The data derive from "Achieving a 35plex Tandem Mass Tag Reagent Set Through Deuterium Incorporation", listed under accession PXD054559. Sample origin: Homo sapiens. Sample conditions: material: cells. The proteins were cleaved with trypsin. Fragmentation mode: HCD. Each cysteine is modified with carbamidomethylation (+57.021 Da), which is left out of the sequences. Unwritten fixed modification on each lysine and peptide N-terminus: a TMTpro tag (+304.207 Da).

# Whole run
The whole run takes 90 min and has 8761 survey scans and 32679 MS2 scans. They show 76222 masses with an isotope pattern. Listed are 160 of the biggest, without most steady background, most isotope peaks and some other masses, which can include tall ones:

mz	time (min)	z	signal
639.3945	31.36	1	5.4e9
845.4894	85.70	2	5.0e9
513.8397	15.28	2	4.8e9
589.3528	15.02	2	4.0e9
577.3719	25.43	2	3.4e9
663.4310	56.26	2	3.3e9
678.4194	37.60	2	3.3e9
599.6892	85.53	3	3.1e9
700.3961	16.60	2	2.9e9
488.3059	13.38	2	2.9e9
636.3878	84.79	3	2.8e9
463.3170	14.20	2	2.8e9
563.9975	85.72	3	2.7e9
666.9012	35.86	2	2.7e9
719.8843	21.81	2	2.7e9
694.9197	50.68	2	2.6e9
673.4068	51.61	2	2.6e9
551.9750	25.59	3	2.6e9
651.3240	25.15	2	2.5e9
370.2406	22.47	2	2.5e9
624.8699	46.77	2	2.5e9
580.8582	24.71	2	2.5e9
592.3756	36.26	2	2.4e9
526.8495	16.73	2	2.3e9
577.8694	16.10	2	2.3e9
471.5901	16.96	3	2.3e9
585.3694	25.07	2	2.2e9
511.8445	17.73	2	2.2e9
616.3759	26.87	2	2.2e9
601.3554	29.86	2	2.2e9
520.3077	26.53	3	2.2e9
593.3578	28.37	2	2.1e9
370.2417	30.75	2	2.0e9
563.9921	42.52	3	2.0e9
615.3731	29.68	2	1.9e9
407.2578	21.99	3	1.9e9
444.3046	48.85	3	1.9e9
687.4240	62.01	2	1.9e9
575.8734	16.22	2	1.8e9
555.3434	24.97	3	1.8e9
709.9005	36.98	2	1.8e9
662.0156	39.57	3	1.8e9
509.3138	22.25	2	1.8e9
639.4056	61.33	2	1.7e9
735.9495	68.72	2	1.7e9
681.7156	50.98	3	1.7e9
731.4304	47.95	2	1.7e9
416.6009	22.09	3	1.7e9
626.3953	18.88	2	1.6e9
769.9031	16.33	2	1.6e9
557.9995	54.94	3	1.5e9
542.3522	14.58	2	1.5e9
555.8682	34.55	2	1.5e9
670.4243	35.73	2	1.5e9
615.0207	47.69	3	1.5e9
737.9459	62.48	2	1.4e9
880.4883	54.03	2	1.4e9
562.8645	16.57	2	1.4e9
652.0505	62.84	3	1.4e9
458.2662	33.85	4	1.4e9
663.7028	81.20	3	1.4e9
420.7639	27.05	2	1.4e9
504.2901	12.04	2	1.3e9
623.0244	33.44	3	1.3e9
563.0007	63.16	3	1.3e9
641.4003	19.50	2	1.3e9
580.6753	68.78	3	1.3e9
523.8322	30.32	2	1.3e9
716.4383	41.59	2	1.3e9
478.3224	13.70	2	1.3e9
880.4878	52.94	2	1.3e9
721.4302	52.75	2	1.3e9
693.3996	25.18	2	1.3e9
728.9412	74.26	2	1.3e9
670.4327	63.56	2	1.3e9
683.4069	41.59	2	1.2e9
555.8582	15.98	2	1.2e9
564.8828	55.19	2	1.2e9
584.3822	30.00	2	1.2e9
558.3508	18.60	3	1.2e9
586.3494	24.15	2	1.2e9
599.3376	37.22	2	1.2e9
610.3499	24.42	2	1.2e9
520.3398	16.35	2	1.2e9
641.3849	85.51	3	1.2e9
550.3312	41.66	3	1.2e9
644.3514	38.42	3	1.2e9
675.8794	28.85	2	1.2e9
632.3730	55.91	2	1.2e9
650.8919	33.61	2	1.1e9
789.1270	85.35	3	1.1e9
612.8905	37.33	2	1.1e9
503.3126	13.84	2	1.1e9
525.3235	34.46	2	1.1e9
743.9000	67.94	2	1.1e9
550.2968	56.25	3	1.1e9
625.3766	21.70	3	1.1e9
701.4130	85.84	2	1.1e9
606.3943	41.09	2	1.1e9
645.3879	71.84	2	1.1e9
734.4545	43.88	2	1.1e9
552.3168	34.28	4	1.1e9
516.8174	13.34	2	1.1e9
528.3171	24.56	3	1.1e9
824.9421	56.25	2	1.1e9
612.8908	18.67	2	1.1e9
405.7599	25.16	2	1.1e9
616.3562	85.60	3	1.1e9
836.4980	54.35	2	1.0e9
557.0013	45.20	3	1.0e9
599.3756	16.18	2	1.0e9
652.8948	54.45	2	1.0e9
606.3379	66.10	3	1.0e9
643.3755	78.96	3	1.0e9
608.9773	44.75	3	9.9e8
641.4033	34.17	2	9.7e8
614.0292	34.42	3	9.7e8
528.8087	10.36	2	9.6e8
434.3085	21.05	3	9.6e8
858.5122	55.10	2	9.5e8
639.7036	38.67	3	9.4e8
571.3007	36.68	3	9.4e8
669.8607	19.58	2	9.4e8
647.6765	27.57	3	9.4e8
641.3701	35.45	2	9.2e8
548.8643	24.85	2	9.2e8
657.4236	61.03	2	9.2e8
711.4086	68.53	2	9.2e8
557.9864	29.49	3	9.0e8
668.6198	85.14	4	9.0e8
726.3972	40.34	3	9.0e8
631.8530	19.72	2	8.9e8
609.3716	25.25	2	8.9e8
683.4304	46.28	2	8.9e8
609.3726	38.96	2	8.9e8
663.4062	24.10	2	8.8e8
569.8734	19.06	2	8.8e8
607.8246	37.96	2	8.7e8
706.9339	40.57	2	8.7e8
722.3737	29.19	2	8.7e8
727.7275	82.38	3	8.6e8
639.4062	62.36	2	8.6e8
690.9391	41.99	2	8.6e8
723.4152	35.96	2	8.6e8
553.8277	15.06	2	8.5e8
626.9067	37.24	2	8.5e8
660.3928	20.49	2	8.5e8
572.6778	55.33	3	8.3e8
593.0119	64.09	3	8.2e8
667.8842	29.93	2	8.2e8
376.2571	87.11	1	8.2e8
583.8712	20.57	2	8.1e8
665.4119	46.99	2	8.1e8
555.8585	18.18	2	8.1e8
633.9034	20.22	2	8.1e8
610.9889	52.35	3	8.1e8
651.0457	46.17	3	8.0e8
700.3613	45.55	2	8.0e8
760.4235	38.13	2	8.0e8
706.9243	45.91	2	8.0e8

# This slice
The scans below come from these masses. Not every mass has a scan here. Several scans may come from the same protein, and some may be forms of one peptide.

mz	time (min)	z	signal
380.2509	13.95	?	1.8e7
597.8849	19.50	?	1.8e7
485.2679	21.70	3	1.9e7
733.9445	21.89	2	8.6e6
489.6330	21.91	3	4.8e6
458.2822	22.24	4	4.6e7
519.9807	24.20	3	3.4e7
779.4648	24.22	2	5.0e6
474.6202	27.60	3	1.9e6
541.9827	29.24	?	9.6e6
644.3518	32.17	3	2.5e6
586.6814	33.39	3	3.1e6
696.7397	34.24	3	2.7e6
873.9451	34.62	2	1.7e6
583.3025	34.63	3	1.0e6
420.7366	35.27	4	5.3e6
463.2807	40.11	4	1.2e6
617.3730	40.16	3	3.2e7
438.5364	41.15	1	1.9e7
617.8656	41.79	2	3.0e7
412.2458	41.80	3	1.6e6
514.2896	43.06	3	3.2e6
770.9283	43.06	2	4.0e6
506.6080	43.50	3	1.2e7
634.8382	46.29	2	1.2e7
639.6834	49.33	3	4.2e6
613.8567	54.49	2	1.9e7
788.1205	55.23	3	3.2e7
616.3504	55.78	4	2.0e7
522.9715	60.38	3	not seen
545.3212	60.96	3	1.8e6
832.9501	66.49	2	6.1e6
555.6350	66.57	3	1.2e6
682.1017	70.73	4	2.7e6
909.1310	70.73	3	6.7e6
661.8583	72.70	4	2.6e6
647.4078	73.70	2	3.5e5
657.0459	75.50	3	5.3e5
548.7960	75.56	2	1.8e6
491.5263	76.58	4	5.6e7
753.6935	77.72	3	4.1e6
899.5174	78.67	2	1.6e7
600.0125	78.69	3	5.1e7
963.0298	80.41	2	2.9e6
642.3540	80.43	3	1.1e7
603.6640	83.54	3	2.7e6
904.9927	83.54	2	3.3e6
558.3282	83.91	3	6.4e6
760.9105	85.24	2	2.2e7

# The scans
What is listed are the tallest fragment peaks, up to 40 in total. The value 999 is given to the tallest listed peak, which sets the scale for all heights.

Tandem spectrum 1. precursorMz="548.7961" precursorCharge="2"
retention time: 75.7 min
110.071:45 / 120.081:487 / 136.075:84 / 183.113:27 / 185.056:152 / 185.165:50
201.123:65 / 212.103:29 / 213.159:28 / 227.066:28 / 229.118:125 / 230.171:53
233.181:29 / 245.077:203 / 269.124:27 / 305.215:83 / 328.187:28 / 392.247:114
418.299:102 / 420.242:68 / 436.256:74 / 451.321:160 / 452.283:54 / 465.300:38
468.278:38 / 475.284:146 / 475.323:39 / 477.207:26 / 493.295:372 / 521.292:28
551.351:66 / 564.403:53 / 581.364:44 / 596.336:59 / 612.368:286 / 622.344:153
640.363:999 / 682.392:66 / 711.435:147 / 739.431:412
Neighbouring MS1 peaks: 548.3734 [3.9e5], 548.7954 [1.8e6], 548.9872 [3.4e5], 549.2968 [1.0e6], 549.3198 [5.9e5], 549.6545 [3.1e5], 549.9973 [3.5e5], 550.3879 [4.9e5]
Likeliest peptide: no confident match

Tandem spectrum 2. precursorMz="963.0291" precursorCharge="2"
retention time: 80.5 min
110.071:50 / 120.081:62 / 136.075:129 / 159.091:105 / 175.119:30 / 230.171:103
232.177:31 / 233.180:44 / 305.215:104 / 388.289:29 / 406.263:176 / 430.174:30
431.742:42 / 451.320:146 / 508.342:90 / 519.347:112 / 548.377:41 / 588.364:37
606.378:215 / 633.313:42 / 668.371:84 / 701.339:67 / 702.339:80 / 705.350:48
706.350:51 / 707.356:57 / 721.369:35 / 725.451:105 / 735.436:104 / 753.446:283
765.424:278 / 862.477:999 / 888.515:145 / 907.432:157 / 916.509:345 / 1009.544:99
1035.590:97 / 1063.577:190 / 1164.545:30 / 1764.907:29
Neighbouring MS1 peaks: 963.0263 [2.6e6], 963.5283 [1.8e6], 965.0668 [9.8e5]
Likeliest peptide: TLSFYFPPCGK
Estimated confidence: 99%
Protein: ATP-binding cassette sub-family F member 2 (ABCF2, Q9UG63)
Peak assignments: 120.081 (imm(F)), 136.075 (imm(Y)), 305.215 (cleaved tag), 406.263 (b1+), 431.742 (y5++), 451.320 (y1+), 508.342 (y2+), 519.347 (b2+), 588.364 (b3-H2O+), 606.378 (b3+), 668.371 (y3+), 725.451 (a4+), 735.436 (b4-H2O+), 753.446 (b4+), 765.424 (y4+), 862.477 (y5+), 888.515 (a5+), 916.509 (b5+), 1009.544 (y6+), 1063.577 (b6+)

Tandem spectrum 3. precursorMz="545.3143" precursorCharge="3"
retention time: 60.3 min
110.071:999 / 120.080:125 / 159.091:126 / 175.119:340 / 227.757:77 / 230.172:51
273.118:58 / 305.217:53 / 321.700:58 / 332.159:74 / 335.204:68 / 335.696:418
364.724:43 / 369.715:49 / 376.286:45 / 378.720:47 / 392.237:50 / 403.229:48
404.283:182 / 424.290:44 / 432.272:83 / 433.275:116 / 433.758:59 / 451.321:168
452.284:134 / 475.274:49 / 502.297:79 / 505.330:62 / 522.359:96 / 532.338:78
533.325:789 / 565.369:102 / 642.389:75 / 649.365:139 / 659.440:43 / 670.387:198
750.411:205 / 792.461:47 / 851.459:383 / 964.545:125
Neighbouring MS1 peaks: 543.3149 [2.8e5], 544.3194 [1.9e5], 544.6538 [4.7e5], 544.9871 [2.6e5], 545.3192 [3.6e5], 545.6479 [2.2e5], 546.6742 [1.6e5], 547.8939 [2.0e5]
Likeliest peptide: VEHLTTFVLDR
Estimated confidence: 99%
Protein: Epidermal growth factor receptor kinase substrate 8 (EPS8, Q12929)
Peak assignments: 110.071 (imm(H)), 120.080 (imm(F)), 175.119 (y1+), 273.118 (y2-NH3+), 335.696 (b3++), 376.286 (a1+), 392.237 (b4++), 403.229 (y3+), 404.283 (b1+), 433.758 (b5-H2O++), 502.297 (y4+), 505.330 (a2+), 533.325 (b2+), 642.389 (a3+), 649.365 (y5+), 670.387 (b3+), 750.411 (y6+), 851.459 (y7+), 964.545 (y8+)

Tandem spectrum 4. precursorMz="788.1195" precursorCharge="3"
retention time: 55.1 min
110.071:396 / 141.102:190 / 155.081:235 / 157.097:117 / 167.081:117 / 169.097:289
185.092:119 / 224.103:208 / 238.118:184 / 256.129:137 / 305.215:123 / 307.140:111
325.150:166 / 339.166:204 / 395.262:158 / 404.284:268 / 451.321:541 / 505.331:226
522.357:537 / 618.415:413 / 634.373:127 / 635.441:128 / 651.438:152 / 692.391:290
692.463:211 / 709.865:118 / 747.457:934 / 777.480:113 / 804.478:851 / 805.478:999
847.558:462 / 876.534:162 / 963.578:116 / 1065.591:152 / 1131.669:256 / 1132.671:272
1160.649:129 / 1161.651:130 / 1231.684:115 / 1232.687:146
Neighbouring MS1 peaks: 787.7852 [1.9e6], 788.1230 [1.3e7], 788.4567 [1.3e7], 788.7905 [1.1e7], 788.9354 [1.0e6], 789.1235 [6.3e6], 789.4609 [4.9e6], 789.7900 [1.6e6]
Likeliest peptide: VTLEGPSATAPASSPGLAK
Estimated confidence: 99%
Protein: Coiled-coil and C2 domain-containing protein 1A (CC2D1A, Q6P1N0)
Peak assignments: 141.102 (internal-AP-CO), 155.081 (internal-GP), 157.097 (internal-PS-CO), 167.081 (internal-PS-H2O), 169.097 (internal-AP), 185.092 (internal-PS), 238.118 (internal-PSA-H2O), 256.129 (internal-PSA), 305.215 (cleaved tag), 395.262 (y5++), 404.284 (b1+), 451.321 (y1+), 505.331 (b2+), 522.357 (y2+), 618.415 (b3+), 635.441 (y3+), 692.463 (y4+), 747.457 (b4+), 804.478 (b5+), 963.578 (y7+), 1131.669 (y9+), 1132.671 (y9+ 13C), 1160.649 (b9+), 1161.651 (b9+ 13C), 1231.684 (b10+), 1232.687 (b10+ 13C)

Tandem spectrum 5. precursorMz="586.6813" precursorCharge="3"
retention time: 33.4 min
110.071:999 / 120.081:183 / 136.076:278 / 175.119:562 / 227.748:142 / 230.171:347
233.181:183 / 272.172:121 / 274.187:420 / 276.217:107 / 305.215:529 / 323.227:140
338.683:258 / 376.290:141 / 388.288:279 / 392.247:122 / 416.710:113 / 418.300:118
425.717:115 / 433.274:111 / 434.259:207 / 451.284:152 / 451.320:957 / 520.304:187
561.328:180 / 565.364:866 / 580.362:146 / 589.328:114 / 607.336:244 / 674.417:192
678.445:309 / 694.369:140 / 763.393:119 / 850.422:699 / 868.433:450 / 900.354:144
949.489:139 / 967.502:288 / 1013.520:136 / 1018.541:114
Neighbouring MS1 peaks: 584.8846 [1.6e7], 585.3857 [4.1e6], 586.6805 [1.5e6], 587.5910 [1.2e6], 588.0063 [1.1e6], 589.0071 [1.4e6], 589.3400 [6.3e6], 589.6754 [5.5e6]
Likeliest peptide: SQSSSSVLINK
Estimated confidence: 99%
Protein: Pleckstrin homology domain-containing family G member 1 (PLEKHG1, Q9ULL1)
Peak assignments: 305.215 (cleaved tag), 392.247 (b1+), 451.320 (y1+), 520.304 (b2+), 565.364 (y2+), 589.328 (b3-H2O+), 607.336 (b3+), 678.445 (y3+), 694.369 (b4+), 763.393 (b5-H2O+), 850.422 (b6-H2O+), 868.433 (b6+), 949.489 (b7-H2O+), 967.502 (b7+)

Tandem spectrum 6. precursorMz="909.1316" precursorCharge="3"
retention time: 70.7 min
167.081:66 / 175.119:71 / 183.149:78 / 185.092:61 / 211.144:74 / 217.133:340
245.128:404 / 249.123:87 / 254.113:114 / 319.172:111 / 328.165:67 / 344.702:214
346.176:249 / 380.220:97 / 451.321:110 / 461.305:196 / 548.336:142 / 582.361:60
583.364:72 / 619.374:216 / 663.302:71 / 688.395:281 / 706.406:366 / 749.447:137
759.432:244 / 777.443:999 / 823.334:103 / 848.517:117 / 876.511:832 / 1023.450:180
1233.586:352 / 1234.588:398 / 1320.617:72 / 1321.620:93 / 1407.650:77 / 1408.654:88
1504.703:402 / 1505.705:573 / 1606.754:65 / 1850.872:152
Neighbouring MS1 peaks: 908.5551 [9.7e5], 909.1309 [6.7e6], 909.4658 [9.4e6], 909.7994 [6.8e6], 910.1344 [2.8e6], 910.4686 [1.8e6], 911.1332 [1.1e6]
Likeliest peptide: GVSASAVPFTPSSPLLSCSQEGSR
Estimated confidence: 99%
Protein: ARF GTPase-activating protein GIT1 (GIT1, Q9Y2X7)
Peak assignments: 167.081 (internal-PS-H2O), 175.119 (y1+), 183.149 (internal-PL-CO), 185.092 (internal-PS), 211.144 (internal-PL), 217.133 (internal-PF-CO), 245.128 (internal-PF), 249.123 (internal-FT), 319.172 (y3+), 328.165 (internal-PFT-H2O), 346.176 (internal-PFT), 461.305 (b2+), 548.336 (b3+), 619.374 (b4+), 663.302 (y6+), 688.395 (b5-H2O+), 706.406 (b5+), 749.447 (a6+), 759.432 (b6-H2O+), 777.443 (b6+), 823.334 (y7+), 848.517 (a7+), 876.511 (b7+), 1023.450 (y9+), 1233.586 (y11+), 1234.588 (y11+ 13C), 1320.617 (y12+), 1321.620 (y12+ 13C), 1407.650 (y13+), 1408.654 (y13+ 13C), 1504.703 (y14+), 1505.705 (y14+ 13C)

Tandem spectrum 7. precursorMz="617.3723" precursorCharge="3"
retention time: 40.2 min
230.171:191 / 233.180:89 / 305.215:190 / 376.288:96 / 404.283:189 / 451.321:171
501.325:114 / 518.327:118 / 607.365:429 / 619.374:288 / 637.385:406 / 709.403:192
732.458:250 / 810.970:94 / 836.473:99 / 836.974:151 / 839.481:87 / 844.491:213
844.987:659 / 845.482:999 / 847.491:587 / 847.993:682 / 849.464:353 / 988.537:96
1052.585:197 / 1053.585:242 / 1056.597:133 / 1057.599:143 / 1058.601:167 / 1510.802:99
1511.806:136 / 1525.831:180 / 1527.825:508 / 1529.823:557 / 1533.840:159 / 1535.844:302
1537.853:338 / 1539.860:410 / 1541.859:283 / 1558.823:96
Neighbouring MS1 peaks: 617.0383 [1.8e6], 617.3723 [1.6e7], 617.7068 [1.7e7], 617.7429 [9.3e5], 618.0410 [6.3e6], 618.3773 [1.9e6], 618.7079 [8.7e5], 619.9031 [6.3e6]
Likeliest peptide: VNTLIRPDGEK
Estimated confidence: 99%
Protein: Large ribosomal subunit protein uL23 (RPL23A, P62750)
Peak assignments: 305.215 (cleaved tag), 376.288 (a1+), 404.283 (b1+), 451.321 (y1+), 501.325 (b6++), 518.327 (b2+), 607.365 (b8++), 619.374 (b3+), 637.385 (y3+), 732.458 (b4+), 849.464 (y5+), 988.537 (y6-NH3+)

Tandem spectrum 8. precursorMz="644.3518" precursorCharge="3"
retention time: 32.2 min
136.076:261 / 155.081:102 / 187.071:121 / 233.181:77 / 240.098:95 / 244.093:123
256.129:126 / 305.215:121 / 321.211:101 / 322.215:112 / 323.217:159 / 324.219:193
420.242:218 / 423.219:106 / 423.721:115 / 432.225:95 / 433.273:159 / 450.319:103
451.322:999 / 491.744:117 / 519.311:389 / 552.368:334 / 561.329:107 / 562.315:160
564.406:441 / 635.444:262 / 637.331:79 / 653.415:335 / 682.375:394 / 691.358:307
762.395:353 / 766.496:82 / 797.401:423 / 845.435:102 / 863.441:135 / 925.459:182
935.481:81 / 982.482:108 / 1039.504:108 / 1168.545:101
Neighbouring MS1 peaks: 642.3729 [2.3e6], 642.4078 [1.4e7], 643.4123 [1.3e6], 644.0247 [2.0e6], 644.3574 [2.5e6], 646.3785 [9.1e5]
Likeliest peptide: DVYDQGGEQAIK
Estimated confidence: 99%
Protein: DnaJ homolog subfamily A member 4 (DNAJA4, Q8WW22)
Peak assignments: 136.076 (imm(Y)), 187.071 (internal-GE), 244.093 (internal-DQ), 305.215 (cleaved tag), 420.242 (b1+), 451.322 (y1+), 519.311 (b2+), 564.406 (y2+), 635.444 (y3+), 682.375 (b3+), 797.401 (b4+), 925.459 (b5+), 982.482 (b6+), 1039.504 (b7+), 1168.545 (b8+)

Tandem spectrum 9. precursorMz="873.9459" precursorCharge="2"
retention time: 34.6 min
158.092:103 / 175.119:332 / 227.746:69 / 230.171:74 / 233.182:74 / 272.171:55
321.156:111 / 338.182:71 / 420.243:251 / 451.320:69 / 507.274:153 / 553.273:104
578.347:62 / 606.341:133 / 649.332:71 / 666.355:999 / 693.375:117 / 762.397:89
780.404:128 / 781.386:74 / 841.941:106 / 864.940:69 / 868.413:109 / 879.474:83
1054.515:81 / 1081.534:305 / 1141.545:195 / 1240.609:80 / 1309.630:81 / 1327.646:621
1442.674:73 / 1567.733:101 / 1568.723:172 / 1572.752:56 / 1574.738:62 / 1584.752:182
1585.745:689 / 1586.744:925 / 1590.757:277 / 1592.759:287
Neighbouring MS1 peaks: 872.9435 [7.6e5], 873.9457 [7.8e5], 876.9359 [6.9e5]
Likeliest peptide: DSVSSVSDISQYR
Estimated confidence: 99%
Protein: Epidermal growth factor receptor kinase substrate 8 (EPS8, Q12929)
Peak assignments: 158.092 (y1-NH3+), 175.119 (y1+), 321.156 (y2-NH3+), 338.182 (y2+), 420.243 (b1+), 507.274 (b2+), 553.273 (y4+), 578.347 (a3+), 606.341 (b3+), 649.332 (y5-NH3+), 666.355 (y5+), 693.375 (b4+), 762.397 (b5-H2O+), 780.404 (b5+), 781.386 (y6+), 864.940 (p-H2O++), 868.413 (y7+), 879.474 (b6+), 1054.515 (y9+), 1081.534 (b8+), 1141.545 (y10+), 1240.609 (y11+), 1309.630 (y12-H2O+), 1327.646 (y12+), 1572.752 (b12+)

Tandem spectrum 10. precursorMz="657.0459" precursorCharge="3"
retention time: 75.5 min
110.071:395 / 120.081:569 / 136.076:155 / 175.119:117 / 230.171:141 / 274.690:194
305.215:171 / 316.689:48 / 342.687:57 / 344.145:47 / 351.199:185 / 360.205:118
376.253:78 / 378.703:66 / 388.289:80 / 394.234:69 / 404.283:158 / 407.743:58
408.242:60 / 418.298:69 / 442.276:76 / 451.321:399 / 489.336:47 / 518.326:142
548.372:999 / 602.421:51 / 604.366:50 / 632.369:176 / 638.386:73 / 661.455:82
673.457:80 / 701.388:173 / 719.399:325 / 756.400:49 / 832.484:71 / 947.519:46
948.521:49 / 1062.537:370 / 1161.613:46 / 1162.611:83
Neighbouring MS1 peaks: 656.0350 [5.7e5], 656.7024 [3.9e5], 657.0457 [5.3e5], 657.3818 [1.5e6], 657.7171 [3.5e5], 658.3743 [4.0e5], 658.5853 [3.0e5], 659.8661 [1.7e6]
Likeliest peptide: VNNSIDDVFLPK
Estimated confidence: 99%
Protein: Isoform 2 of Protein FAM193A (FAM193A, P78312-2) (or a close relative)
Peak assignments: 120.081 (imm(F)), 274.690 (y2++), 305.215 (cleaved tag), 344.145 (internal-IDD), 404.283 (b1+), 451.321 (y1+), 518.326 (b2+), 548.372 (y2+), 632.369 (b3+), 661.455 (y3+), 701.388 (b4-H2O+), 719.399 (b4+), 832.484 (b5+), 947.519 (b6+), 948.521 (b6+ 13C), 1062.537 (b7+), 1161.613 (b8+)

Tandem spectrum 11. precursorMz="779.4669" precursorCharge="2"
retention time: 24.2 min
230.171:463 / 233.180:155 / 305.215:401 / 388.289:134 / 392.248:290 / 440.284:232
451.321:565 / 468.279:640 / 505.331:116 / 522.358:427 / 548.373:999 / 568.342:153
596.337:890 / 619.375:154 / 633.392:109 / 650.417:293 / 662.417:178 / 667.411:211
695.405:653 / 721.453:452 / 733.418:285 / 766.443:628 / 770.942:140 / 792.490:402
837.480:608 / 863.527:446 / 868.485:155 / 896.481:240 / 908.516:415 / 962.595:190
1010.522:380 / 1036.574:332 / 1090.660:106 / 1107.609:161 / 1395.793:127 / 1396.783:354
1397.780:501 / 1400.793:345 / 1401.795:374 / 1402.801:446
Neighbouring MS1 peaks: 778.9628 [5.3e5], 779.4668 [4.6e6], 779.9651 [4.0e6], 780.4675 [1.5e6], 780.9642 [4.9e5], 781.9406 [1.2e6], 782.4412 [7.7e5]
Likeliest peptide: YQVAAAQAK
Estimated confidence: 99%
Protein: Coiled-coil and C2 domain-containing protein 1A (CC2D1A, Q6P1N0)
Peak assignments: 305.215 (cleaved tag), 440.284 (a1+), 451.321 (y1+), 468.279 (b1+), 505.331 (y2-NH3+), 522.358 (y2+), 568.342 (a2+), 596.337 (b2+), 633.392 (y3-NH3+), 650.417 (y3+), 667.411 (a3+), 695.405 (b3+), 721.453 (y4+), 766.443 (b4+), 792.490 (y5+), 837.480 (b5+), 863.527 (y6+), 908.516 (b6+), 962.595 (y7+), 1036.574 (b7+), 1090.660 (y8+), 1107.609 (b8+)

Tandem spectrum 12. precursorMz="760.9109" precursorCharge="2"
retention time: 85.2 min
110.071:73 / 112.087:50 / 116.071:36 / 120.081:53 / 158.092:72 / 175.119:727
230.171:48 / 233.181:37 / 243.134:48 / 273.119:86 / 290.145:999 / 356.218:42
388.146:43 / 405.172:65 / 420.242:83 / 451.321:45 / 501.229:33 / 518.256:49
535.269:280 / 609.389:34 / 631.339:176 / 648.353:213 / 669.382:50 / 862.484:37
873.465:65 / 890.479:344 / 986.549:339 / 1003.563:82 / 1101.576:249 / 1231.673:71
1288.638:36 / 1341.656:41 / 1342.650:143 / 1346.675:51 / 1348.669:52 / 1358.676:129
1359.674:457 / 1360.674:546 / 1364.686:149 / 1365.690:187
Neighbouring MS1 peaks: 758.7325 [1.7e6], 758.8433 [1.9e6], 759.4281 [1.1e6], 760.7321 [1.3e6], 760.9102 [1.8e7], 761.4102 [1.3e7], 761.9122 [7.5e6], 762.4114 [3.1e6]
Likeliest peptide: DDILEILDDR
Estimated confidence: 99%
Protein: Epidermal growth factor receptor kinase substrate 8 (EPS8, Q12929)
Peak assignments: 112.087 (imm(R-NH3)), 158.092 (y1-NH3+), 175.119 (y1+), 243.134 (internal-LE), 273.119 (y2-NH3+), 290.145 (y2+), 356.218 (internal-ILE), 388.146 (y3-NH3+), 405.172 (y3+), 420.242 (b1+), 501.229 (y4-NH3+), 518.256 (y4+), 535.269 (b2+), 631.339 (y5+), 648.353 (b3+), 862.484 (a5+), 873.465 (y7+), 890.479 (b5+), 986.549 (y8+), 1003.563 (b6+), 1101.576 (y9+), 1231.673 (b8+)

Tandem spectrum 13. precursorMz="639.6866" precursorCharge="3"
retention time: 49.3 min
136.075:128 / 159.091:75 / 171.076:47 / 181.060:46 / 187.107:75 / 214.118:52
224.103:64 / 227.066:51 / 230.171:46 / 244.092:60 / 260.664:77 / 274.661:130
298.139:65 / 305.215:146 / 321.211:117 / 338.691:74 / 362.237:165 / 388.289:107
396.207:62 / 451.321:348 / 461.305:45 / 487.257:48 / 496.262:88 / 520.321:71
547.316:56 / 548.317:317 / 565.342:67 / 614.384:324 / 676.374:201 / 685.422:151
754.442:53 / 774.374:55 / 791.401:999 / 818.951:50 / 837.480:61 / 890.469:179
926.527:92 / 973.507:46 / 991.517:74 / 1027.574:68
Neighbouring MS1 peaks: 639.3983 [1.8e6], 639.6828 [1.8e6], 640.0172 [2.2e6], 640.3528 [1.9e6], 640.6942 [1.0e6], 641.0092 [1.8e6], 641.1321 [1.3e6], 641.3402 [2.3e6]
Likeliest peptide: GWQDVTATS[-18.0106]AYK
Estimated confidence: 75%
Other candidates: GWQDVTAT[-18.0106]SAYK (prob. 15%)
Same sequence; the site is what is uncertain.
Protein: Tumor protein D52 (TPD52, P55327)
Peak assignments (best match): 136.075 (imm(Y)), 159.091 (imm(W)), 171.076 (internal-TS[-18.0106]), 244.092 (internal-QD), 305.215 (cleaved tag), 362.237 (b1+), 451.321 (y1+), 520.321 (a2+), 548.317 (b2+), 614.384 (y2+), 676.374 (b3+), 685.422 (y3+), 754.442 (y4+), 774.374 (b4-NH3+), 791.401 (b4+), 837.480 (y5-H2O+), 890.469 (b5+), 926.527 (y6+), 973.507 (b6-H2O+), 991.517 (b6+), 1027.574 (y7+)

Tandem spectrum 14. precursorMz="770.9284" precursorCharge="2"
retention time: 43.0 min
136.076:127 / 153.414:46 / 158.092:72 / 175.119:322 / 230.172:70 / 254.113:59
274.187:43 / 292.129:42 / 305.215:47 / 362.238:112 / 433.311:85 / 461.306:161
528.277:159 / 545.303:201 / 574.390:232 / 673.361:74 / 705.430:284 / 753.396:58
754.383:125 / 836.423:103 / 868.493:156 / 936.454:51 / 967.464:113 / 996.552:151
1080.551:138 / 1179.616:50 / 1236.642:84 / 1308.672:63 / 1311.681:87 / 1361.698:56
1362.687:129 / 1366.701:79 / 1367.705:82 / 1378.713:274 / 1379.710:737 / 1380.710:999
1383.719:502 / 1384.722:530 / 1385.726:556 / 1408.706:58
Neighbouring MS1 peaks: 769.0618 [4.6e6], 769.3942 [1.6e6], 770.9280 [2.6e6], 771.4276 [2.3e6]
Likeliest peptide: GVLMYQPSSVR
Estimated confidence: 99%
Protein: E3 SUMO-protein ligase PIAS2 (PIAS2, O75928)
Peak assignments: 136.076 (imm(Y)), 158.092 (y1-NH3+), 175.119 (y1+), 274.187 (y2+), 305.215 (cleaved tag), 362.238 (b1+), 433.311 (a2+), 461.306 (b2+), 528.277 (y5-NH3+), 545.303 (y5+), 574.390 (b3+), 673.361 (y6+), 705.430 (b4+), 836.423 (y7+), 868.493 (b5+), 967.464 (y8+), 996.552 (b6+), 1080.551 (y9+), 1179.616 (y10+)

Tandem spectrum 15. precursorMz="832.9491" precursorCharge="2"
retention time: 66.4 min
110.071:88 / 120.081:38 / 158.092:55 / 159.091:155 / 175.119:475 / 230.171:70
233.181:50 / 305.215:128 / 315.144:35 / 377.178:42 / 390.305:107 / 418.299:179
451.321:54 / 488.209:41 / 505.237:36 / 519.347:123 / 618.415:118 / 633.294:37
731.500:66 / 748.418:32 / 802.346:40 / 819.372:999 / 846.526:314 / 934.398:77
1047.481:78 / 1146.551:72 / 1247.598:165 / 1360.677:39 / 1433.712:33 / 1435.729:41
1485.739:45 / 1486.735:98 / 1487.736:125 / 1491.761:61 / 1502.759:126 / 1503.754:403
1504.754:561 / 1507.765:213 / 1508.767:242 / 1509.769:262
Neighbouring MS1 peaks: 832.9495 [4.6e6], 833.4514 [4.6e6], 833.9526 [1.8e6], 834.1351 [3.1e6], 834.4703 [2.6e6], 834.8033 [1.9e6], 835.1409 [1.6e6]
Likeliest peptide: LTVLDWQQSDR
Estimated confidence: 99%
Protein: Transcription elongation factor, mitochondrial (TEFM, Q96QE5)
Peak assignments: 158.092 (y1-NH3+), 159.091 (imm(W)), 175.119 (y1+), 305.215 (cleaved tag), 315.144 (internal-WQ), 377.178 (y3+), 390.305 (a1+), 418.299 (b1+), 488.209 (y4-NH3+), 505.237 (y4+), 519.347 (b2+), 618.415 (b3+), 633.294 (y5+), 731.500 (b4+), 802.346 (y6-NH3+), 819.372 (y6+), 846.526 (b5+), 934.398 (y7+), 1047.481 (y8+), 1146.551 (y9+), 1247.598 (y10+)

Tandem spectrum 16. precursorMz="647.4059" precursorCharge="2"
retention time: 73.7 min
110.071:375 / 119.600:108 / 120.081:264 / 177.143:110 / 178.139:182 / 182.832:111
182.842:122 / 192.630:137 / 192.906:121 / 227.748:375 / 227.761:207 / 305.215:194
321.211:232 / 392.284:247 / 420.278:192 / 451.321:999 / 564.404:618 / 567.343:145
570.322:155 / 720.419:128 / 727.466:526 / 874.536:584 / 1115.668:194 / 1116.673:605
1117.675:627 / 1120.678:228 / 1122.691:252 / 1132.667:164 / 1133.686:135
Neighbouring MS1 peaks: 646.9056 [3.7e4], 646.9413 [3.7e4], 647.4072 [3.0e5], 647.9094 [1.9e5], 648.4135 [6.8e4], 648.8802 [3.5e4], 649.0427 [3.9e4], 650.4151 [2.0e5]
Likeliest peptide: no reliable match

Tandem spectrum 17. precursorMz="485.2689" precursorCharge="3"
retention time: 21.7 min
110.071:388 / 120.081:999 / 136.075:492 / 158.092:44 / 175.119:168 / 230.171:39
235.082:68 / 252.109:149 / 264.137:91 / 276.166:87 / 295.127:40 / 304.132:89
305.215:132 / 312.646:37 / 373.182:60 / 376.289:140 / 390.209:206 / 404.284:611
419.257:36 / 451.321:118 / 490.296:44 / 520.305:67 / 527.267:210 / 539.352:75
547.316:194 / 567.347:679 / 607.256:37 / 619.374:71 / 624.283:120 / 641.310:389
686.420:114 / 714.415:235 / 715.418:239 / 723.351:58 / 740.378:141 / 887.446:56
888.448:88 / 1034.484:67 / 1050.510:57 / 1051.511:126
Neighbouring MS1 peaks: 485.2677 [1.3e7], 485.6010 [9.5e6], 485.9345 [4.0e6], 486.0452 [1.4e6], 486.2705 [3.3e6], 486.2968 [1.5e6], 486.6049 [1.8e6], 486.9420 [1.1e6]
Likeliest peptide: VYFVNHNTR
Estimated confidence: 99%
Protein: E3 ubiquitin-protein ligase Itchy homolog (ITCH, Q96J02)
Peak assignments: 110.071 (imm(H)), 120.081 (imm(F)), 136.075 (imm(Y)), 158.092 (y1-NH3+), 175.119 (y1+), 252.109 (internal-NH), 264.137 (y4++), 276.166 (y2+), 305.215 (cleaved tag), 312.646 (y5-NH3++), 373.182 (y3-NH3+), 376.289 (a1+), 390.209 (y3+), 404.284 (b1+), 527.267 (y4+), 539.352 (a2+), 567.347 (b2+), 624.283 (y5-NH3+), 641.310 (y5+), 686.420 (a3+), 714.415 (b3+), 723.351 (y6-NH3+), 740.378 (y6+), 887.446 (y7+), 1050.510 (y8+)

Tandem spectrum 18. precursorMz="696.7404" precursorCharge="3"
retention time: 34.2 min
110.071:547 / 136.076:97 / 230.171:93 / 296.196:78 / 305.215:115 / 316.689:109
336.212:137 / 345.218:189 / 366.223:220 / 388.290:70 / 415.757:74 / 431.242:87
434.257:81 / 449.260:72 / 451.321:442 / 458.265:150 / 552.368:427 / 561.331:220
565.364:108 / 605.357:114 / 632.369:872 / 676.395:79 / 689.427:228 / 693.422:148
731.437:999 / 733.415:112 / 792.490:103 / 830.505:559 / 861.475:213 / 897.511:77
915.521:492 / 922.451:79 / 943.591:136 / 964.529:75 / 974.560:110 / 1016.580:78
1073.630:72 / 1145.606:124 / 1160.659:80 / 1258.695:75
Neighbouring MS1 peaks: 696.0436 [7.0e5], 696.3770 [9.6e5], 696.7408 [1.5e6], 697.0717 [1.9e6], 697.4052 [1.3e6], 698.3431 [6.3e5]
Likeliest peptide: AGGAAVVITEPEHTK
Estimated confidence: 99%
Protein: Protein RCC2 (RCC2, Q9P258)
Peak assignments: 110.071 (imm(H)), 305.215 (cleaved tag), 336.212 (y3-H2O++), 345.218 (y3++), 449.260 (y5-H2O++), 451.321 (y1+), 458.265 (y5++), 552.368 (y2+), 561.331 (b4+), 632.369 (b5+), 689.427 (y3+), 731.437 (b6+), 830.505 (b7+), 897.511 (y5-H2O+), 915.521 (y5+), 943.591 (b8+), 1145.606 (y7+), 1258.695 (y8+)

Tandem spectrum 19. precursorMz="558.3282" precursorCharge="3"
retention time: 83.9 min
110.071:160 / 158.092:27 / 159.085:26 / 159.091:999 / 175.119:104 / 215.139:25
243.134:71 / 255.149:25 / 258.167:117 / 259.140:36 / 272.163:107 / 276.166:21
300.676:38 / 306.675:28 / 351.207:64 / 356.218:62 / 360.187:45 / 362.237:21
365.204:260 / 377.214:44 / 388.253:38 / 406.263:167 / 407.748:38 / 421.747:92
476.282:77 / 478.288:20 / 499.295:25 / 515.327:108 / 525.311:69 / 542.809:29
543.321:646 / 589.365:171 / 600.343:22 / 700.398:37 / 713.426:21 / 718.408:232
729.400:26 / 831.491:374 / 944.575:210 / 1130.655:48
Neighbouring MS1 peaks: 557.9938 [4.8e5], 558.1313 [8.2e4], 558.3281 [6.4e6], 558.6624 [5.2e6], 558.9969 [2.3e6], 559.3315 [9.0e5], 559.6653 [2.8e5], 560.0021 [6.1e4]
Likeliest peptide: THWLLELVTTR
Estimated confidence: 99%
Protein: Alpha-L-iduronidase (IDUA, P35475)
Peak assignments: 110.071 (imm(H)), 158.092 (y1-NH3+), 159.091 (imm(W)), 175.119 (y1+), 215.139 (internal-LE-CO), 243.134 (internal-LE), 259.140 (y2-NH3+), 272.163 (b2++), 276.166 (y2+), 356.218 (internal-LLE), 360.187 (y3-NH3+), 365.204 (b3++), 377.214 (y3+), 406.263 (b1+), 421.747 (b4++), 476.282 (y4+), 478.288 (b5++), 515.327 (a2+), 525.311 (b2-H2O+), 542.809 (b6++), 543.321 (b2+), 589.365 (y5+), 700.398 (y6-H2O+), 718.408 (y6+), 729.400 (b3+), 831.491 (y7+), 944.575 (y8+), 1130.655 (y9+)

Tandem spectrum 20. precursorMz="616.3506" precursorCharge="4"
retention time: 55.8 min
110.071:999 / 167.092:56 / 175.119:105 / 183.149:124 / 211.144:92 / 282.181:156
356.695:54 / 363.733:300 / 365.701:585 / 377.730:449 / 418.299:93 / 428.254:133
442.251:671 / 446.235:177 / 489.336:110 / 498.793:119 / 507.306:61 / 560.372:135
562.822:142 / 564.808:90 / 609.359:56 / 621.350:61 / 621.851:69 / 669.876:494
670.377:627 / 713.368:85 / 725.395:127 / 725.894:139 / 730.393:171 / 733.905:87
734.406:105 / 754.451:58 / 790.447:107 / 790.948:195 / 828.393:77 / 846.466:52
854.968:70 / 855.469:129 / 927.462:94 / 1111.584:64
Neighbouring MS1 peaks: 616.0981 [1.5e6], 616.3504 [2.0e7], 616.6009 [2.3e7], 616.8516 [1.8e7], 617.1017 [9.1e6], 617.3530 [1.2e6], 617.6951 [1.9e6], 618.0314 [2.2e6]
Likeliest peptide: LAAGHELQPLAIVDQRPSSR
Estimated confidence: 99%
Protein: Gap junction alpha-1 protein (GJA1, P17302)
Peak assignments: 110.071 (imm(H)), 175.119 (y1+), 183.149 (internal-PL-CO), 211.144 (internal-PL), 282.181 (internal-PLA), 356.695 (y6-H2O++), 365.701 (y6++), 377.730 (b5++), 418.299 (b1+), 442.251 (b6++), 446.235 (y4+), 489.336 (b2+), 498.793 (b7++), 560.372 (b3+), 562.822 (b8++), 564.808 (y10++), 609.359 (internal-PLAIVD), 621.350 (y11++), 621.851 (y11++ 13C), 669.876 (y12++), 670.377 (y12++ 13C), 713.368 (y6-NH3+), 725.395 (y13-NH3++), 725.894 (y13-NH3++ 13C), 730.393 (y6+), 733.905 (y13++), 734.406 (y13++ 13C), 754.451 (b5+), 790.447 (y14++), 790.948 (y14++ 13C), 828.393 (y7-NH3+), 854.968 (y15++), 855.469 (y15++ 13C), 927.462 (y8-NH3+), 1111.584 (y10-NH3+)

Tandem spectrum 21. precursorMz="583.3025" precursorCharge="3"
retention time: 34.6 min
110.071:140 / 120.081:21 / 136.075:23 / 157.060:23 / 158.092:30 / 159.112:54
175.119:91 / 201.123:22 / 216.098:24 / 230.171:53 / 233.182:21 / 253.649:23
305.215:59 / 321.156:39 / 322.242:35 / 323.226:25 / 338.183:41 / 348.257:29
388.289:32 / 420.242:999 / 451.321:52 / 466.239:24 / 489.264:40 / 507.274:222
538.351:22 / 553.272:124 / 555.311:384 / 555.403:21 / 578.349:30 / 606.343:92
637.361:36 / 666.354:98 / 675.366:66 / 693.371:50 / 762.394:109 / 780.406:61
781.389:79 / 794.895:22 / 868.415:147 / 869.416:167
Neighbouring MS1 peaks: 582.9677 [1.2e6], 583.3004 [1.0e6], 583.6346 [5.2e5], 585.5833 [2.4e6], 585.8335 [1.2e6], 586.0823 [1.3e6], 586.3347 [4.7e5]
Likeliest peptide: DSVSSVSDISQYR picked at isotope +1
Estimated confidence: 99%
Protein: Epidermal growth factor receptor kinase substrate 8 (EPS8, Q12929)
Peak assignments: 136.075 (imm(Y)), 158.092 (y1-NH3+), 175.119 (y1+), 201.123 (internal-IS), 216.098 (internal-SQ), 305.215 (cleaved tag), 321.156 (y2-NH3+), 338.183 (y2+), 420.242 (b1+), 466.239 (y3+), 489.264 (b2-H2O+), 507.274 (b2+), 553.272 (y4+), 578.349 (a3+), 606.343 (b3+), 666.354 (y5+), 675.366 (b4-H2O+), 693.371 (b4+), 762.394 (b5-H2O+), 780.406 (b5+), 781.389 (y6+), 868.415 (y7+), 869.416 (y7+ 13C)

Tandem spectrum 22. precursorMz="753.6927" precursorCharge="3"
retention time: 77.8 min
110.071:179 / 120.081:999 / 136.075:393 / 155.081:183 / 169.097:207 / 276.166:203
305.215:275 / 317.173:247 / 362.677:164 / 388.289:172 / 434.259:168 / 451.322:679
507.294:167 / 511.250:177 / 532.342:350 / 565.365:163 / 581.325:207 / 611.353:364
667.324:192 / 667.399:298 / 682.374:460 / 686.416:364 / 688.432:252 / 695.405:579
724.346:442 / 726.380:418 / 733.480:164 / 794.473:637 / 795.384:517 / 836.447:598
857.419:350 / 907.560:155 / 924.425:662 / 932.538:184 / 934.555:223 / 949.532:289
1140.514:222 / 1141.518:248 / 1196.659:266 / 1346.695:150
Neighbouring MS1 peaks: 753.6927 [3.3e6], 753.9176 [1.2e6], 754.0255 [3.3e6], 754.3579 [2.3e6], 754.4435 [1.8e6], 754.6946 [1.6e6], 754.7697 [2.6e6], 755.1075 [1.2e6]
Likeliest peptide: MACGAEFSMIMDCK
Estimated confidence: 99%
Protein: Protein RCC2 (RCC2, Q9P258)
Peak assignments: 120.081 (imm(F)), 305.215 (cleaved tag), 451.322 (y1+), 507.294 (b2+), 611.353 (y2+), 667.324 (b3+), 724.346 (b4+), 726.380 (y3+), 795.384 (b5+), 857.419 (y4+), 924.425 (b6+), 1140.514 (b8-H2O+), 1141.518 (b8-H2O+ 13C)

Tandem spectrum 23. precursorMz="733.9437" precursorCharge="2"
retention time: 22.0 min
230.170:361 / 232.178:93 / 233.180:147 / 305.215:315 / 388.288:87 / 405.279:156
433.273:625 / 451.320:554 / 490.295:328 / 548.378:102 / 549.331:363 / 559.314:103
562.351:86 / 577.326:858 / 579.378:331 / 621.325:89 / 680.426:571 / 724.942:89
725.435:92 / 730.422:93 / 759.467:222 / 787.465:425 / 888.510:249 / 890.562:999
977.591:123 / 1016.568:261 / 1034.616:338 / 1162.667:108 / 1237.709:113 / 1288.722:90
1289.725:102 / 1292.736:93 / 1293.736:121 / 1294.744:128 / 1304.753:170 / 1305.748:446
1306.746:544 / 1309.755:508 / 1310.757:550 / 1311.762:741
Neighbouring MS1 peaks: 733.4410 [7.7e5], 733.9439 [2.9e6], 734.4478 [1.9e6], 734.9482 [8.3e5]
Likeliest peptide: QGSPLTQK
Estimated confidence: 99%
Protein: Spastin (SPAST, Q9UBP0)
Peak assignments: 305.215 (cleaved tag), 405.279 (a1+), 433.273 (b1+), 451.320 (y1+), 490.295 (b2+), 549.331 (a3+), 559.314 (b3-H2O+), 562.351 (y2-NH3+), 577.326 (b3+), 579.378 (y2+), 680.426 (y3+), 724.942 (p-H2O++), 725.435 (p-NH3++), 759.467 (a5+), 787.465 (b5+), 888.510 (b6+), 890.562 (y5+), 977.591 (y6+), 1016.568 (b7+), 1034.616 (y7+)

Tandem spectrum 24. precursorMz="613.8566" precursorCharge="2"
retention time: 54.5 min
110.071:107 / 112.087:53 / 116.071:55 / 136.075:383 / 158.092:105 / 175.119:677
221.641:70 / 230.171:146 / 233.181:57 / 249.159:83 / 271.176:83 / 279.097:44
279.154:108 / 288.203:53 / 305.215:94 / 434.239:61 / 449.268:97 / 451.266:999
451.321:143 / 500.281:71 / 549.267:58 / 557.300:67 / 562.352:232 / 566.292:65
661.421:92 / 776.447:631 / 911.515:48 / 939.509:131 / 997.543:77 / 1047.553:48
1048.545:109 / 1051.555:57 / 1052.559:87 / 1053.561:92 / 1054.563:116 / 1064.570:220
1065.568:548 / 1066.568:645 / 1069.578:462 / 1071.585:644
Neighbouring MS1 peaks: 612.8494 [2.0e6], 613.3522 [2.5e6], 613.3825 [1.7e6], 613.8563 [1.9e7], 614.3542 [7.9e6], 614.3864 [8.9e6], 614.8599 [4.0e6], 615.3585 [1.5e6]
Likeliest peptide: GSLVDYLR
Estimated confidence: 99%
Protein: Tyrosine-protein kinase CSK (CSK, P41240)
Peak assignments: 112.087 (imm(R-NH3)), 136.075 (imm(Y)), 158.092 (y1-NH3+), 175.119 (y1+), 271.176 (y2-NH3+), 279.097 (internal-DY), 288.203 (y2+), 305.215 (cleaved tag), 434.239 (y3-NH3+), 449.268 (b2+), 451.266 (y3+), 549.267 (y4-NH3+), 562.352 (b3+), 566.292 (y4+), 661.421 (b4+), 776.447 (b5+), 911.515 (a6+), 939.509 (b6+)

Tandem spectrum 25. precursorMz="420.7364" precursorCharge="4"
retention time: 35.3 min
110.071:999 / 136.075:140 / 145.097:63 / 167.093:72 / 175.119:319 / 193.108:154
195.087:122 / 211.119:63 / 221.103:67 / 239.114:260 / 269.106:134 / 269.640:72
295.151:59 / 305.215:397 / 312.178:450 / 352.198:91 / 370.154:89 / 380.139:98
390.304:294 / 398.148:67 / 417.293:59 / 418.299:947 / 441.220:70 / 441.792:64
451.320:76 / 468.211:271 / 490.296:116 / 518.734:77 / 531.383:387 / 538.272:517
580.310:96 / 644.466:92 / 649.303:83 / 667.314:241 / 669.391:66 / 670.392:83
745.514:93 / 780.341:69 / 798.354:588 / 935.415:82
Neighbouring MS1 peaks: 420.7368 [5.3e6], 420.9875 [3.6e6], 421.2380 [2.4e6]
Likeliest peptide: LILTHMEPEHR
Estimated confidence: 99%
Protein: TELO2-interacting protein 2 (TTI2, Q6NXR4)
Peak assignments: 110.071 (imm(H)), 175.119 (y1+), 211.119 (internal-TH-CO), 221.103 (internal-TH-H2O), 239.114 (internal-TH), 269.106 (internal-HM), 269.640 (y4++), 295.151 (y2-NH3+), 305.215 (cleaved tag), 312.178 (y2+), 352.198 (internal-LTH), 370.154 (internal-THM), 380.139 (internal-HME-H2O), 390.304 (a1+), 398.148 (internal-HME), 418.299 (b1+), 441.220 (y3+), 441.792 (b5++), 468.211 (y7++), 518.734 (y8++), 531.383 (b2+), 538.272 (y4+), 644.466 (b3+), 649.303 (y5-H2O+), 667.314 (y5+), 745.514 (b4+), 780.341 (y6-H2O+), 798.354 (y6+), 935.415 (y7+)

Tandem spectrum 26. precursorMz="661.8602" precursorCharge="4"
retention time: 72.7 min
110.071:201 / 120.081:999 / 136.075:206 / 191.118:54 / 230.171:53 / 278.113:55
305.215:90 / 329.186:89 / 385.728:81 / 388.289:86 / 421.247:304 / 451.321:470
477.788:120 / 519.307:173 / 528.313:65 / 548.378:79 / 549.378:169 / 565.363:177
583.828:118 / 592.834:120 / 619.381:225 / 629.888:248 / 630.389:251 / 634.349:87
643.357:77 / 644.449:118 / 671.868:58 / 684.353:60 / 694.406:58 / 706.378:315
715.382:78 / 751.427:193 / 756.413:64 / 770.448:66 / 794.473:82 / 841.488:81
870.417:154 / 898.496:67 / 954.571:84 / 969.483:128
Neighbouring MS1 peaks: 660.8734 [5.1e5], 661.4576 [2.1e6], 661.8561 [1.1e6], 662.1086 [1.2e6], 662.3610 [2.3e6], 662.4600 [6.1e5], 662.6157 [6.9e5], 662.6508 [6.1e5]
Likeliest peptide: NHTLALTETGSVFAFGENK
Estimated confidence: 99%
Protein: Protein RCC2 (RCC2, Q9P258)
Peak assignments: 110.071 (imm(H)), 120.081 (imm(F)), 305.215 (cleaved tag), 329.186 (b3++), 385.728 (b4++), 421.247 (b5++), 451.321 (y1+), 477.788 (b6++), 519.307 (b7-H2O++), 528.313 (b7++), 565.363 (y2+), 583.828 (b8-H2O++), 592.834 (b8++), 634.349 (b9-H2O++), 643.357 (b9++), 671.868 (b10++), 694.406 (y3+), 706.378 (b11-H2O++), 715.382 (b11++), 751.427 (y4+), 756.413 (b12-NH3++), 770.448 (b4+), 841.488 (b5+), 898.496 (y5+), 954.571 (b6+)

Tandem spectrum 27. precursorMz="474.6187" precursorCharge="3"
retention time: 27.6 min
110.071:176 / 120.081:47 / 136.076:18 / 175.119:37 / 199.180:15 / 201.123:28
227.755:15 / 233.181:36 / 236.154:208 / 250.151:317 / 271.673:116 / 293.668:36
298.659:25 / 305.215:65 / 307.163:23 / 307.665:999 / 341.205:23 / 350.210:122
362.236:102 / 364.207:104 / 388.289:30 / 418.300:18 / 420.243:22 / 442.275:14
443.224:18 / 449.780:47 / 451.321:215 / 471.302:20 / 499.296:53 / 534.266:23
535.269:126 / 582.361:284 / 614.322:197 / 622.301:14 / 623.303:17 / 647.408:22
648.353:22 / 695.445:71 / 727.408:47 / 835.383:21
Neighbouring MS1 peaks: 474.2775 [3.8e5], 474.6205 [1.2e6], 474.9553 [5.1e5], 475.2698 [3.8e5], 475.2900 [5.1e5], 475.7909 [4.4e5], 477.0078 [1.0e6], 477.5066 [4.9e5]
Likeliest peptide: GHDLIMK
Estimated confidence: 99%
Protein: DnaJ homolog subfamily A member 4 (DNAJA4, Q8WW22)
Peak assignments: 110.071 (imm(H)), 250.151 (b2++), 298.659 (b3-H2O++), 305.215 (cleaved tag), 307.665 (b3++), 362.236 (b1+), 364.207 (b4++), 451.321 (y1+), 471.302 (a2+), 499.296 (b2+), 582.361 (y2+), 614.322 (b3+), 695.445 (y3+), 727.408 (b4+)

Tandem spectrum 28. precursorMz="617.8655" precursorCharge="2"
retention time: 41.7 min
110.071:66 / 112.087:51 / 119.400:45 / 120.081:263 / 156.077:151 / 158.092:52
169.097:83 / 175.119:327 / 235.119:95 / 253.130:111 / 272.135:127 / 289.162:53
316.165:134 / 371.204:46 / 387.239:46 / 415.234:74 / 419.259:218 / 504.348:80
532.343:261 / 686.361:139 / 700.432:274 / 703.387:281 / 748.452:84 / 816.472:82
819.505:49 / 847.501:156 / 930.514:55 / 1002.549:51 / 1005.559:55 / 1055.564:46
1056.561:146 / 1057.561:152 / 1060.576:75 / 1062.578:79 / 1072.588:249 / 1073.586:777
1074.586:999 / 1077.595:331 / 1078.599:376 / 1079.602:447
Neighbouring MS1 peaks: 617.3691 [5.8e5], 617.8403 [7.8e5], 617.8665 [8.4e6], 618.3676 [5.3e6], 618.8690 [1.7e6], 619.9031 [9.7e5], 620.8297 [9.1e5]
Likeliest peptide: NLPAFVNR
Estimated confidence: 99%
Protein: TELO2-interacting protein 2 (TTI2, Q6NXR4)
Peak assignments: 112.087 (imm(R-NH3)), 120.081 (imm(F)), 158.092 (y1-NH3+), 175.119 (y1+), 272.135 (y2-NH3+), 289.162 (y2+), 316.165 (internal-PAF), 371.204 (y3-NH3+), 415.234 (internal-PAFV), 419.259 (b1+), 504.348 (a2+), 532.343 (b2+), 686.361 (y6-NH3+), 700.432 (b4+), 703.387 (y6+), 816.472 (y7+), 819.505 (a5+), 847.501 (b5+)

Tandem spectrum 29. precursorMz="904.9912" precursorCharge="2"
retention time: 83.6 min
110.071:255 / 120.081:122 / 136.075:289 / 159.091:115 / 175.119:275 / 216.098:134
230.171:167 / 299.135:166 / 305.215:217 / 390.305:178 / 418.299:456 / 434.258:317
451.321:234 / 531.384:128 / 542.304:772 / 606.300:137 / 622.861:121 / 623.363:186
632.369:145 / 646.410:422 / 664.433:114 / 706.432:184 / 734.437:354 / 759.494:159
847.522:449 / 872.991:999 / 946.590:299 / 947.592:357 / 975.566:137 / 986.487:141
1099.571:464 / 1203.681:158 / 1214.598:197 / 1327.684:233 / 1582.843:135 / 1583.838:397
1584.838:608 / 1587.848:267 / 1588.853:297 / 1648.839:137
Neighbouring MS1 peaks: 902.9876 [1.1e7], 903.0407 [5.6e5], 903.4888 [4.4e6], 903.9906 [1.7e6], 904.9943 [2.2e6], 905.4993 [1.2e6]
Likeliest peptide: LLDISELDM[+15.9949]VGAGR
Estimated confidence: 99%
Protein: Negative elongation factor A (NELFA, Q9H3P2)
Peak assignments: 175.119 (y1+), 305.215 (cleaved tag), 390.305 (a1+), 418.299 (b1+), 531.384 (b2+), 542.304 (y6-CH4SO+), 606.300 (y6+), 646.410 (b3+), 759.494 (b4+), 872.991 (p-CH4SO++), 975.566 (b6+), 986.487 (y10-CH4SO+), 1099.571 (y11-CH4SO+), 1203.681 (b8+), 1214.598 (y12-CH4SO+), 1327.684 (y13-CH4SO+)

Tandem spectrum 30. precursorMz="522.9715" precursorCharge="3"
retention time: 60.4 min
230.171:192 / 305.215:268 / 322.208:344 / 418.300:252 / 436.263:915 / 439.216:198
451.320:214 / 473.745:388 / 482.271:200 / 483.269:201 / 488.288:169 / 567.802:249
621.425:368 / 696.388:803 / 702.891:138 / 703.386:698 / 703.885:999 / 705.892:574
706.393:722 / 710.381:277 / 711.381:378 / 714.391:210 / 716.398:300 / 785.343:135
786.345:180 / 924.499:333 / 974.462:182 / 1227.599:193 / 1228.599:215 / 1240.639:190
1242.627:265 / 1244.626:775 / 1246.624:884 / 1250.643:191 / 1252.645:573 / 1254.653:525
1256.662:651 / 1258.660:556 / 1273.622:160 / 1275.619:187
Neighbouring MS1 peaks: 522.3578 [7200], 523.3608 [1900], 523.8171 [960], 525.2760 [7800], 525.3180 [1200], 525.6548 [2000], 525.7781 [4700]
Likeliest peptide: LYDIDVAK + a sodium ion in place of a proton (+21.982 Da) (site open)
Estimated confidence: 90%
Protein: Large ribosomal subunit protein uL23 (RPL23A, P62750)
Peak assignments: 305.215 (cleaved tag), 418.300 (b1+), 436.263 (y5++), 451.320 (y1+), 621.425 (y3+), 696.388 (b3+)

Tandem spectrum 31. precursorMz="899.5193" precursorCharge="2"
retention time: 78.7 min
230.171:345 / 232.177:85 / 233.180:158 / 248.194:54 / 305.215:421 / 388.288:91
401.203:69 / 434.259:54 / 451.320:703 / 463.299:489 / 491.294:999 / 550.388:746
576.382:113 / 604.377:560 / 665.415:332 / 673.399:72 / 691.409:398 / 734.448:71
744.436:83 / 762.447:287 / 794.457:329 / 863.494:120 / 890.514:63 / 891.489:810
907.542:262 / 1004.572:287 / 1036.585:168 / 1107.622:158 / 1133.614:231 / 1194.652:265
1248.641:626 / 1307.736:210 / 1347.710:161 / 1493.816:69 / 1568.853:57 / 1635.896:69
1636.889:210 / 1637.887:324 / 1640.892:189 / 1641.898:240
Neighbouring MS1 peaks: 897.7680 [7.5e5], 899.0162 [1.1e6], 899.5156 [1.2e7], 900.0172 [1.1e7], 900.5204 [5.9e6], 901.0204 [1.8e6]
Likeliest peptide: WLSAEIEDVK
Estimated confidence: 99%
Protein: NADH dehydrogenase [ubiquinone] 1 alpha subcomplex subunit 9, mitochondrial (NDUFA9, Q16795)
Peak assignments: 305.215 (cleaved tag), 401.203 (internal-LSAE), 451.320 (y1+), 463.299 (a1+), 491.294 (b1+), 550.388 (y2+), 576.382 (a2+), 604.377 (b2+), 665.415 (y3+), 673.399 (b3-H2O+), 691.409 (b3+), 734.448 (a4+), 744.436 (b4-H2O+), 762.447 (b4+), 794.457 (y4+), 863.494 (a5+), 890.514 (p-H2O++), 891.489 (b5+), 907.542 (y5+), 1004.572 (b6+), 1036.585 (y6+), 1107.622 (y7+), 1133.614 (b7+), 1194.652 (y8+), 1248.641 (b8+), 1307.736 (y9+), 1347.710 (b9+)

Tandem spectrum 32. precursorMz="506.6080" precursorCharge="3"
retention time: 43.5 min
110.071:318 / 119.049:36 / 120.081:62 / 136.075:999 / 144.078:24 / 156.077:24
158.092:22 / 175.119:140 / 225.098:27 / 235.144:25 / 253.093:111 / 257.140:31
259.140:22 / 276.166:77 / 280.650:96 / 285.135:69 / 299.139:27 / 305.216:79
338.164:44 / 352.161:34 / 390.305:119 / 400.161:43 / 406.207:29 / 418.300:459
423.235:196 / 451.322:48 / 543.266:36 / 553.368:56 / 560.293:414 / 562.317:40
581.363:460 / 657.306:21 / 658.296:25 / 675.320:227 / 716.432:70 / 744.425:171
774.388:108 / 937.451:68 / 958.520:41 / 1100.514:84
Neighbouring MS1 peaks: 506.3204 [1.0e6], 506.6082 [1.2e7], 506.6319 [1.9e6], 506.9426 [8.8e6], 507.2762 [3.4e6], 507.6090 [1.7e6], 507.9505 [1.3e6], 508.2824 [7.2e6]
Likeliest peptide: IYYVDHFTR
Estimated confidence: 99%
Protein: E3 ubiquitin-protein ligase Itchy homolog (ITCH, Q96J02)
Peak assignments: 110.071 (imm(H)), 120.081 (imm(F)), 136.075 (imm(Y)), 158.092 (y1-NH3+), 175.119 (y1+), 225.098 (internal-DH-CO), 253.093 (internal-DH), 257.140 (internal-HF-CO), 259.140 (y2-NH3+), 276.166 (y2+), 280.650 (y4++), 285.135 (internal-HF), 305.216 (cleaved tag), 338.164 (y5++), 352.161 (internal-VDH), 390.305 (a1+), 400.161 (internal-DHF), 406.207 (y3-NH3+), 418.300 (b1+), 423.235 (y3+), 543.266 (y4-NH3+), 553.368 (a2+), 560.293 (y4+), 581.363 (b2+), 657.306 (y5-H2O+), 658.296 (y5-NH3+), 675.320 (y5+), 716.432 (a3+), 744.425 (b3+), 774.388 (y6+), 937.451 (y7+), 958.520 (b5+), 1100.514 (y8+)

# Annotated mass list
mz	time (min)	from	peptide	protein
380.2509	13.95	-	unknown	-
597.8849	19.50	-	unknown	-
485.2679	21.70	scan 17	VYFVNHNTR	ITCH
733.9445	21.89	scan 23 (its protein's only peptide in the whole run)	QGSPLTQK	SPAST (rests on one peptide)
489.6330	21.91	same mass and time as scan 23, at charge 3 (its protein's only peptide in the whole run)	QGSPLTQK	SPAST (rests on one peptide)
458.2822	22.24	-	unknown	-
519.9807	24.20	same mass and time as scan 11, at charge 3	YQVAAAQAK	CC2D1A
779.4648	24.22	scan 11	YQVAAAQAK	CC2D1A
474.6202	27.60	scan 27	GHDLIMK	DNAJA4
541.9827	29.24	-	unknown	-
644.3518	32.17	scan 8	DVYDQGGEQAIK	DNAJA4
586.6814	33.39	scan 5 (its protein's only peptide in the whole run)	SQSSSSVLINK	PLEKHG1 (rests on one peptide)
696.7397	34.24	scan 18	AGGAAVVITEPEHTK	RCC2
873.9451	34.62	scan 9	DSVSSVSDISQYR	EPS8
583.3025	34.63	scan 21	DSVSSVSDISQYR picked at isotope +1	EPS8
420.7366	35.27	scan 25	LILTHMEPEHR	TTI2
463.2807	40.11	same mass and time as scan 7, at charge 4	VNTLIRPDGEK	RPL23A
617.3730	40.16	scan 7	VNTLIRPDGEK	RPL23A
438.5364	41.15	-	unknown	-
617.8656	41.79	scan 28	NLPAFVNR	TTI2
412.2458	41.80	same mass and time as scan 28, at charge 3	NLPAFVNR	TTI2
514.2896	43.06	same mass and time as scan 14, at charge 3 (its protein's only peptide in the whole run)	GVLMYQPSSVR	PIAS2 (rests on one peptide)
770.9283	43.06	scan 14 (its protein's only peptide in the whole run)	GVLMYQPSSVR	PIAS2 (rests on one peptide)
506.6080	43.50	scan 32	IYYVDHFTR	ITCH
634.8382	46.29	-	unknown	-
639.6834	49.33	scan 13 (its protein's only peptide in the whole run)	GWQDVTATS[-18.0106]AYK (site uncertain)	TPD52 (rests on one peptide)
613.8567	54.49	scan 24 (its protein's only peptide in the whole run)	GSLVDYLR	CSK (rests on one peptide)
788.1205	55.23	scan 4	VTLEGPSATAPASSPGLAK	CC2D1A
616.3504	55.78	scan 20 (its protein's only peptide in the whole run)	LAAGHELQPLAIVDQRPSSR	GJA1 (rests on one peptide)
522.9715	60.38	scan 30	LYDIDVAK with a sodium ion in place of a proton (+21.982 Da) (unlocalised)	RPL23A
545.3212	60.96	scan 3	VEHLTTFVLDR	EPS8
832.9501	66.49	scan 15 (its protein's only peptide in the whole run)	LTVLDWQQSDR	TEFM (rests on one peptide)
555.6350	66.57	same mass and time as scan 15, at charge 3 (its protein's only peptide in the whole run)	LTVLDWQQSDR	TEFM (rests on one peptide)
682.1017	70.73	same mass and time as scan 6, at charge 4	GVSASAVPFTPSSPLLSCSQEGSR	GIT1
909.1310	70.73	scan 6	GVSASAVPFTPSSPLLSCSQEGSR	GIT1
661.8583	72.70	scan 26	NHTLALTETGSVFAFGENK	RCC2
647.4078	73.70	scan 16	unknown	-
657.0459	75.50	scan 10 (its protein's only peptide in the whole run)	VNNSIDDVFLPK	FAM193A (or a close relative) (rests on one peptide)
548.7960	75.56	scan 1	unknown	-
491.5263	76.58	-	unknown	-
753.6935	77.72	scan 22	MACGAEFSMIMDCK	RCC2
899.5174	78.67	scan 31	WLSAEIEDVK	NDUFA9
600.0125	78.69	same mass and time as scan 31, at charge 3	WLSAEIEDVK	NDUFA9
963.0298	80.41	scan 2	TLSFYFPPCGK	ABCF2
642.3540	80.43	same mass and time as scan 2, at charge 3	TLSFYFPPCGK	ABCF2
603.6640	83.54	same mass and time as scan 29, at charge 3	LLDISELDM[+15.9949]VGAGR	NELFA
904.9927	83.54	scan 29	LLDISELDM[+15.9949]VGAGR	NELFA
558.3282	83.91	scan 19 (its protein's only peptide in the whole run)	THWLLELVTTR	IDUA (rests on one peptide)
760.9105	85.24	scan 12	DDILEILDDR	EPS8

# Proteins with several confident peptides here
- Scans 3, 9, 12 and 21: 3 peptides of Epidermal growth factor receptor kinase substrate 8 (EPS8, Q12929). These scans cover residues 54-77 and 555-564 of its 822 residues.
- Scans 4 and 11: 2 peptides of Coiled-coil and C2 domain-containing protein 1A (CC2D1A, Q6P1N0). These scans cover residues 226-244 and 359-367 of its 951 residues.
- Scans 7 and 30: 2 peptides of Large ribosomal subunit protein uL23 (RPL23A, P62750). These scans cover residues 116-134 of its 156 residues.
- Scans 8 and 27: 2 peptides of DnaJ homolog subfamily A member 4 (DNAJA4, Q8WW22). These scans cover residues 62-73 and 256-262 of its 397 residues.
- Scans 17 and 32: 2 peptides of E3 ubiquitin-protein ligase Itchy homolog (ITCH, Q96J02). These scans cover residues 374-382 and 454-462 of its 903 residues.
- Scans 18, 22 and 26: 3 peptides of Protein RCC2 (RCC2, Q9P258). These scans cover residues 78-92, 212-230 and 259-272 of its 522 residues.
- Scans 25 and 28: 2 peptides of TELO2-interacting protein 2 (TTI2, Q6NXR4). These scans cover residues 345-355 and 365-372 of its 508 residues.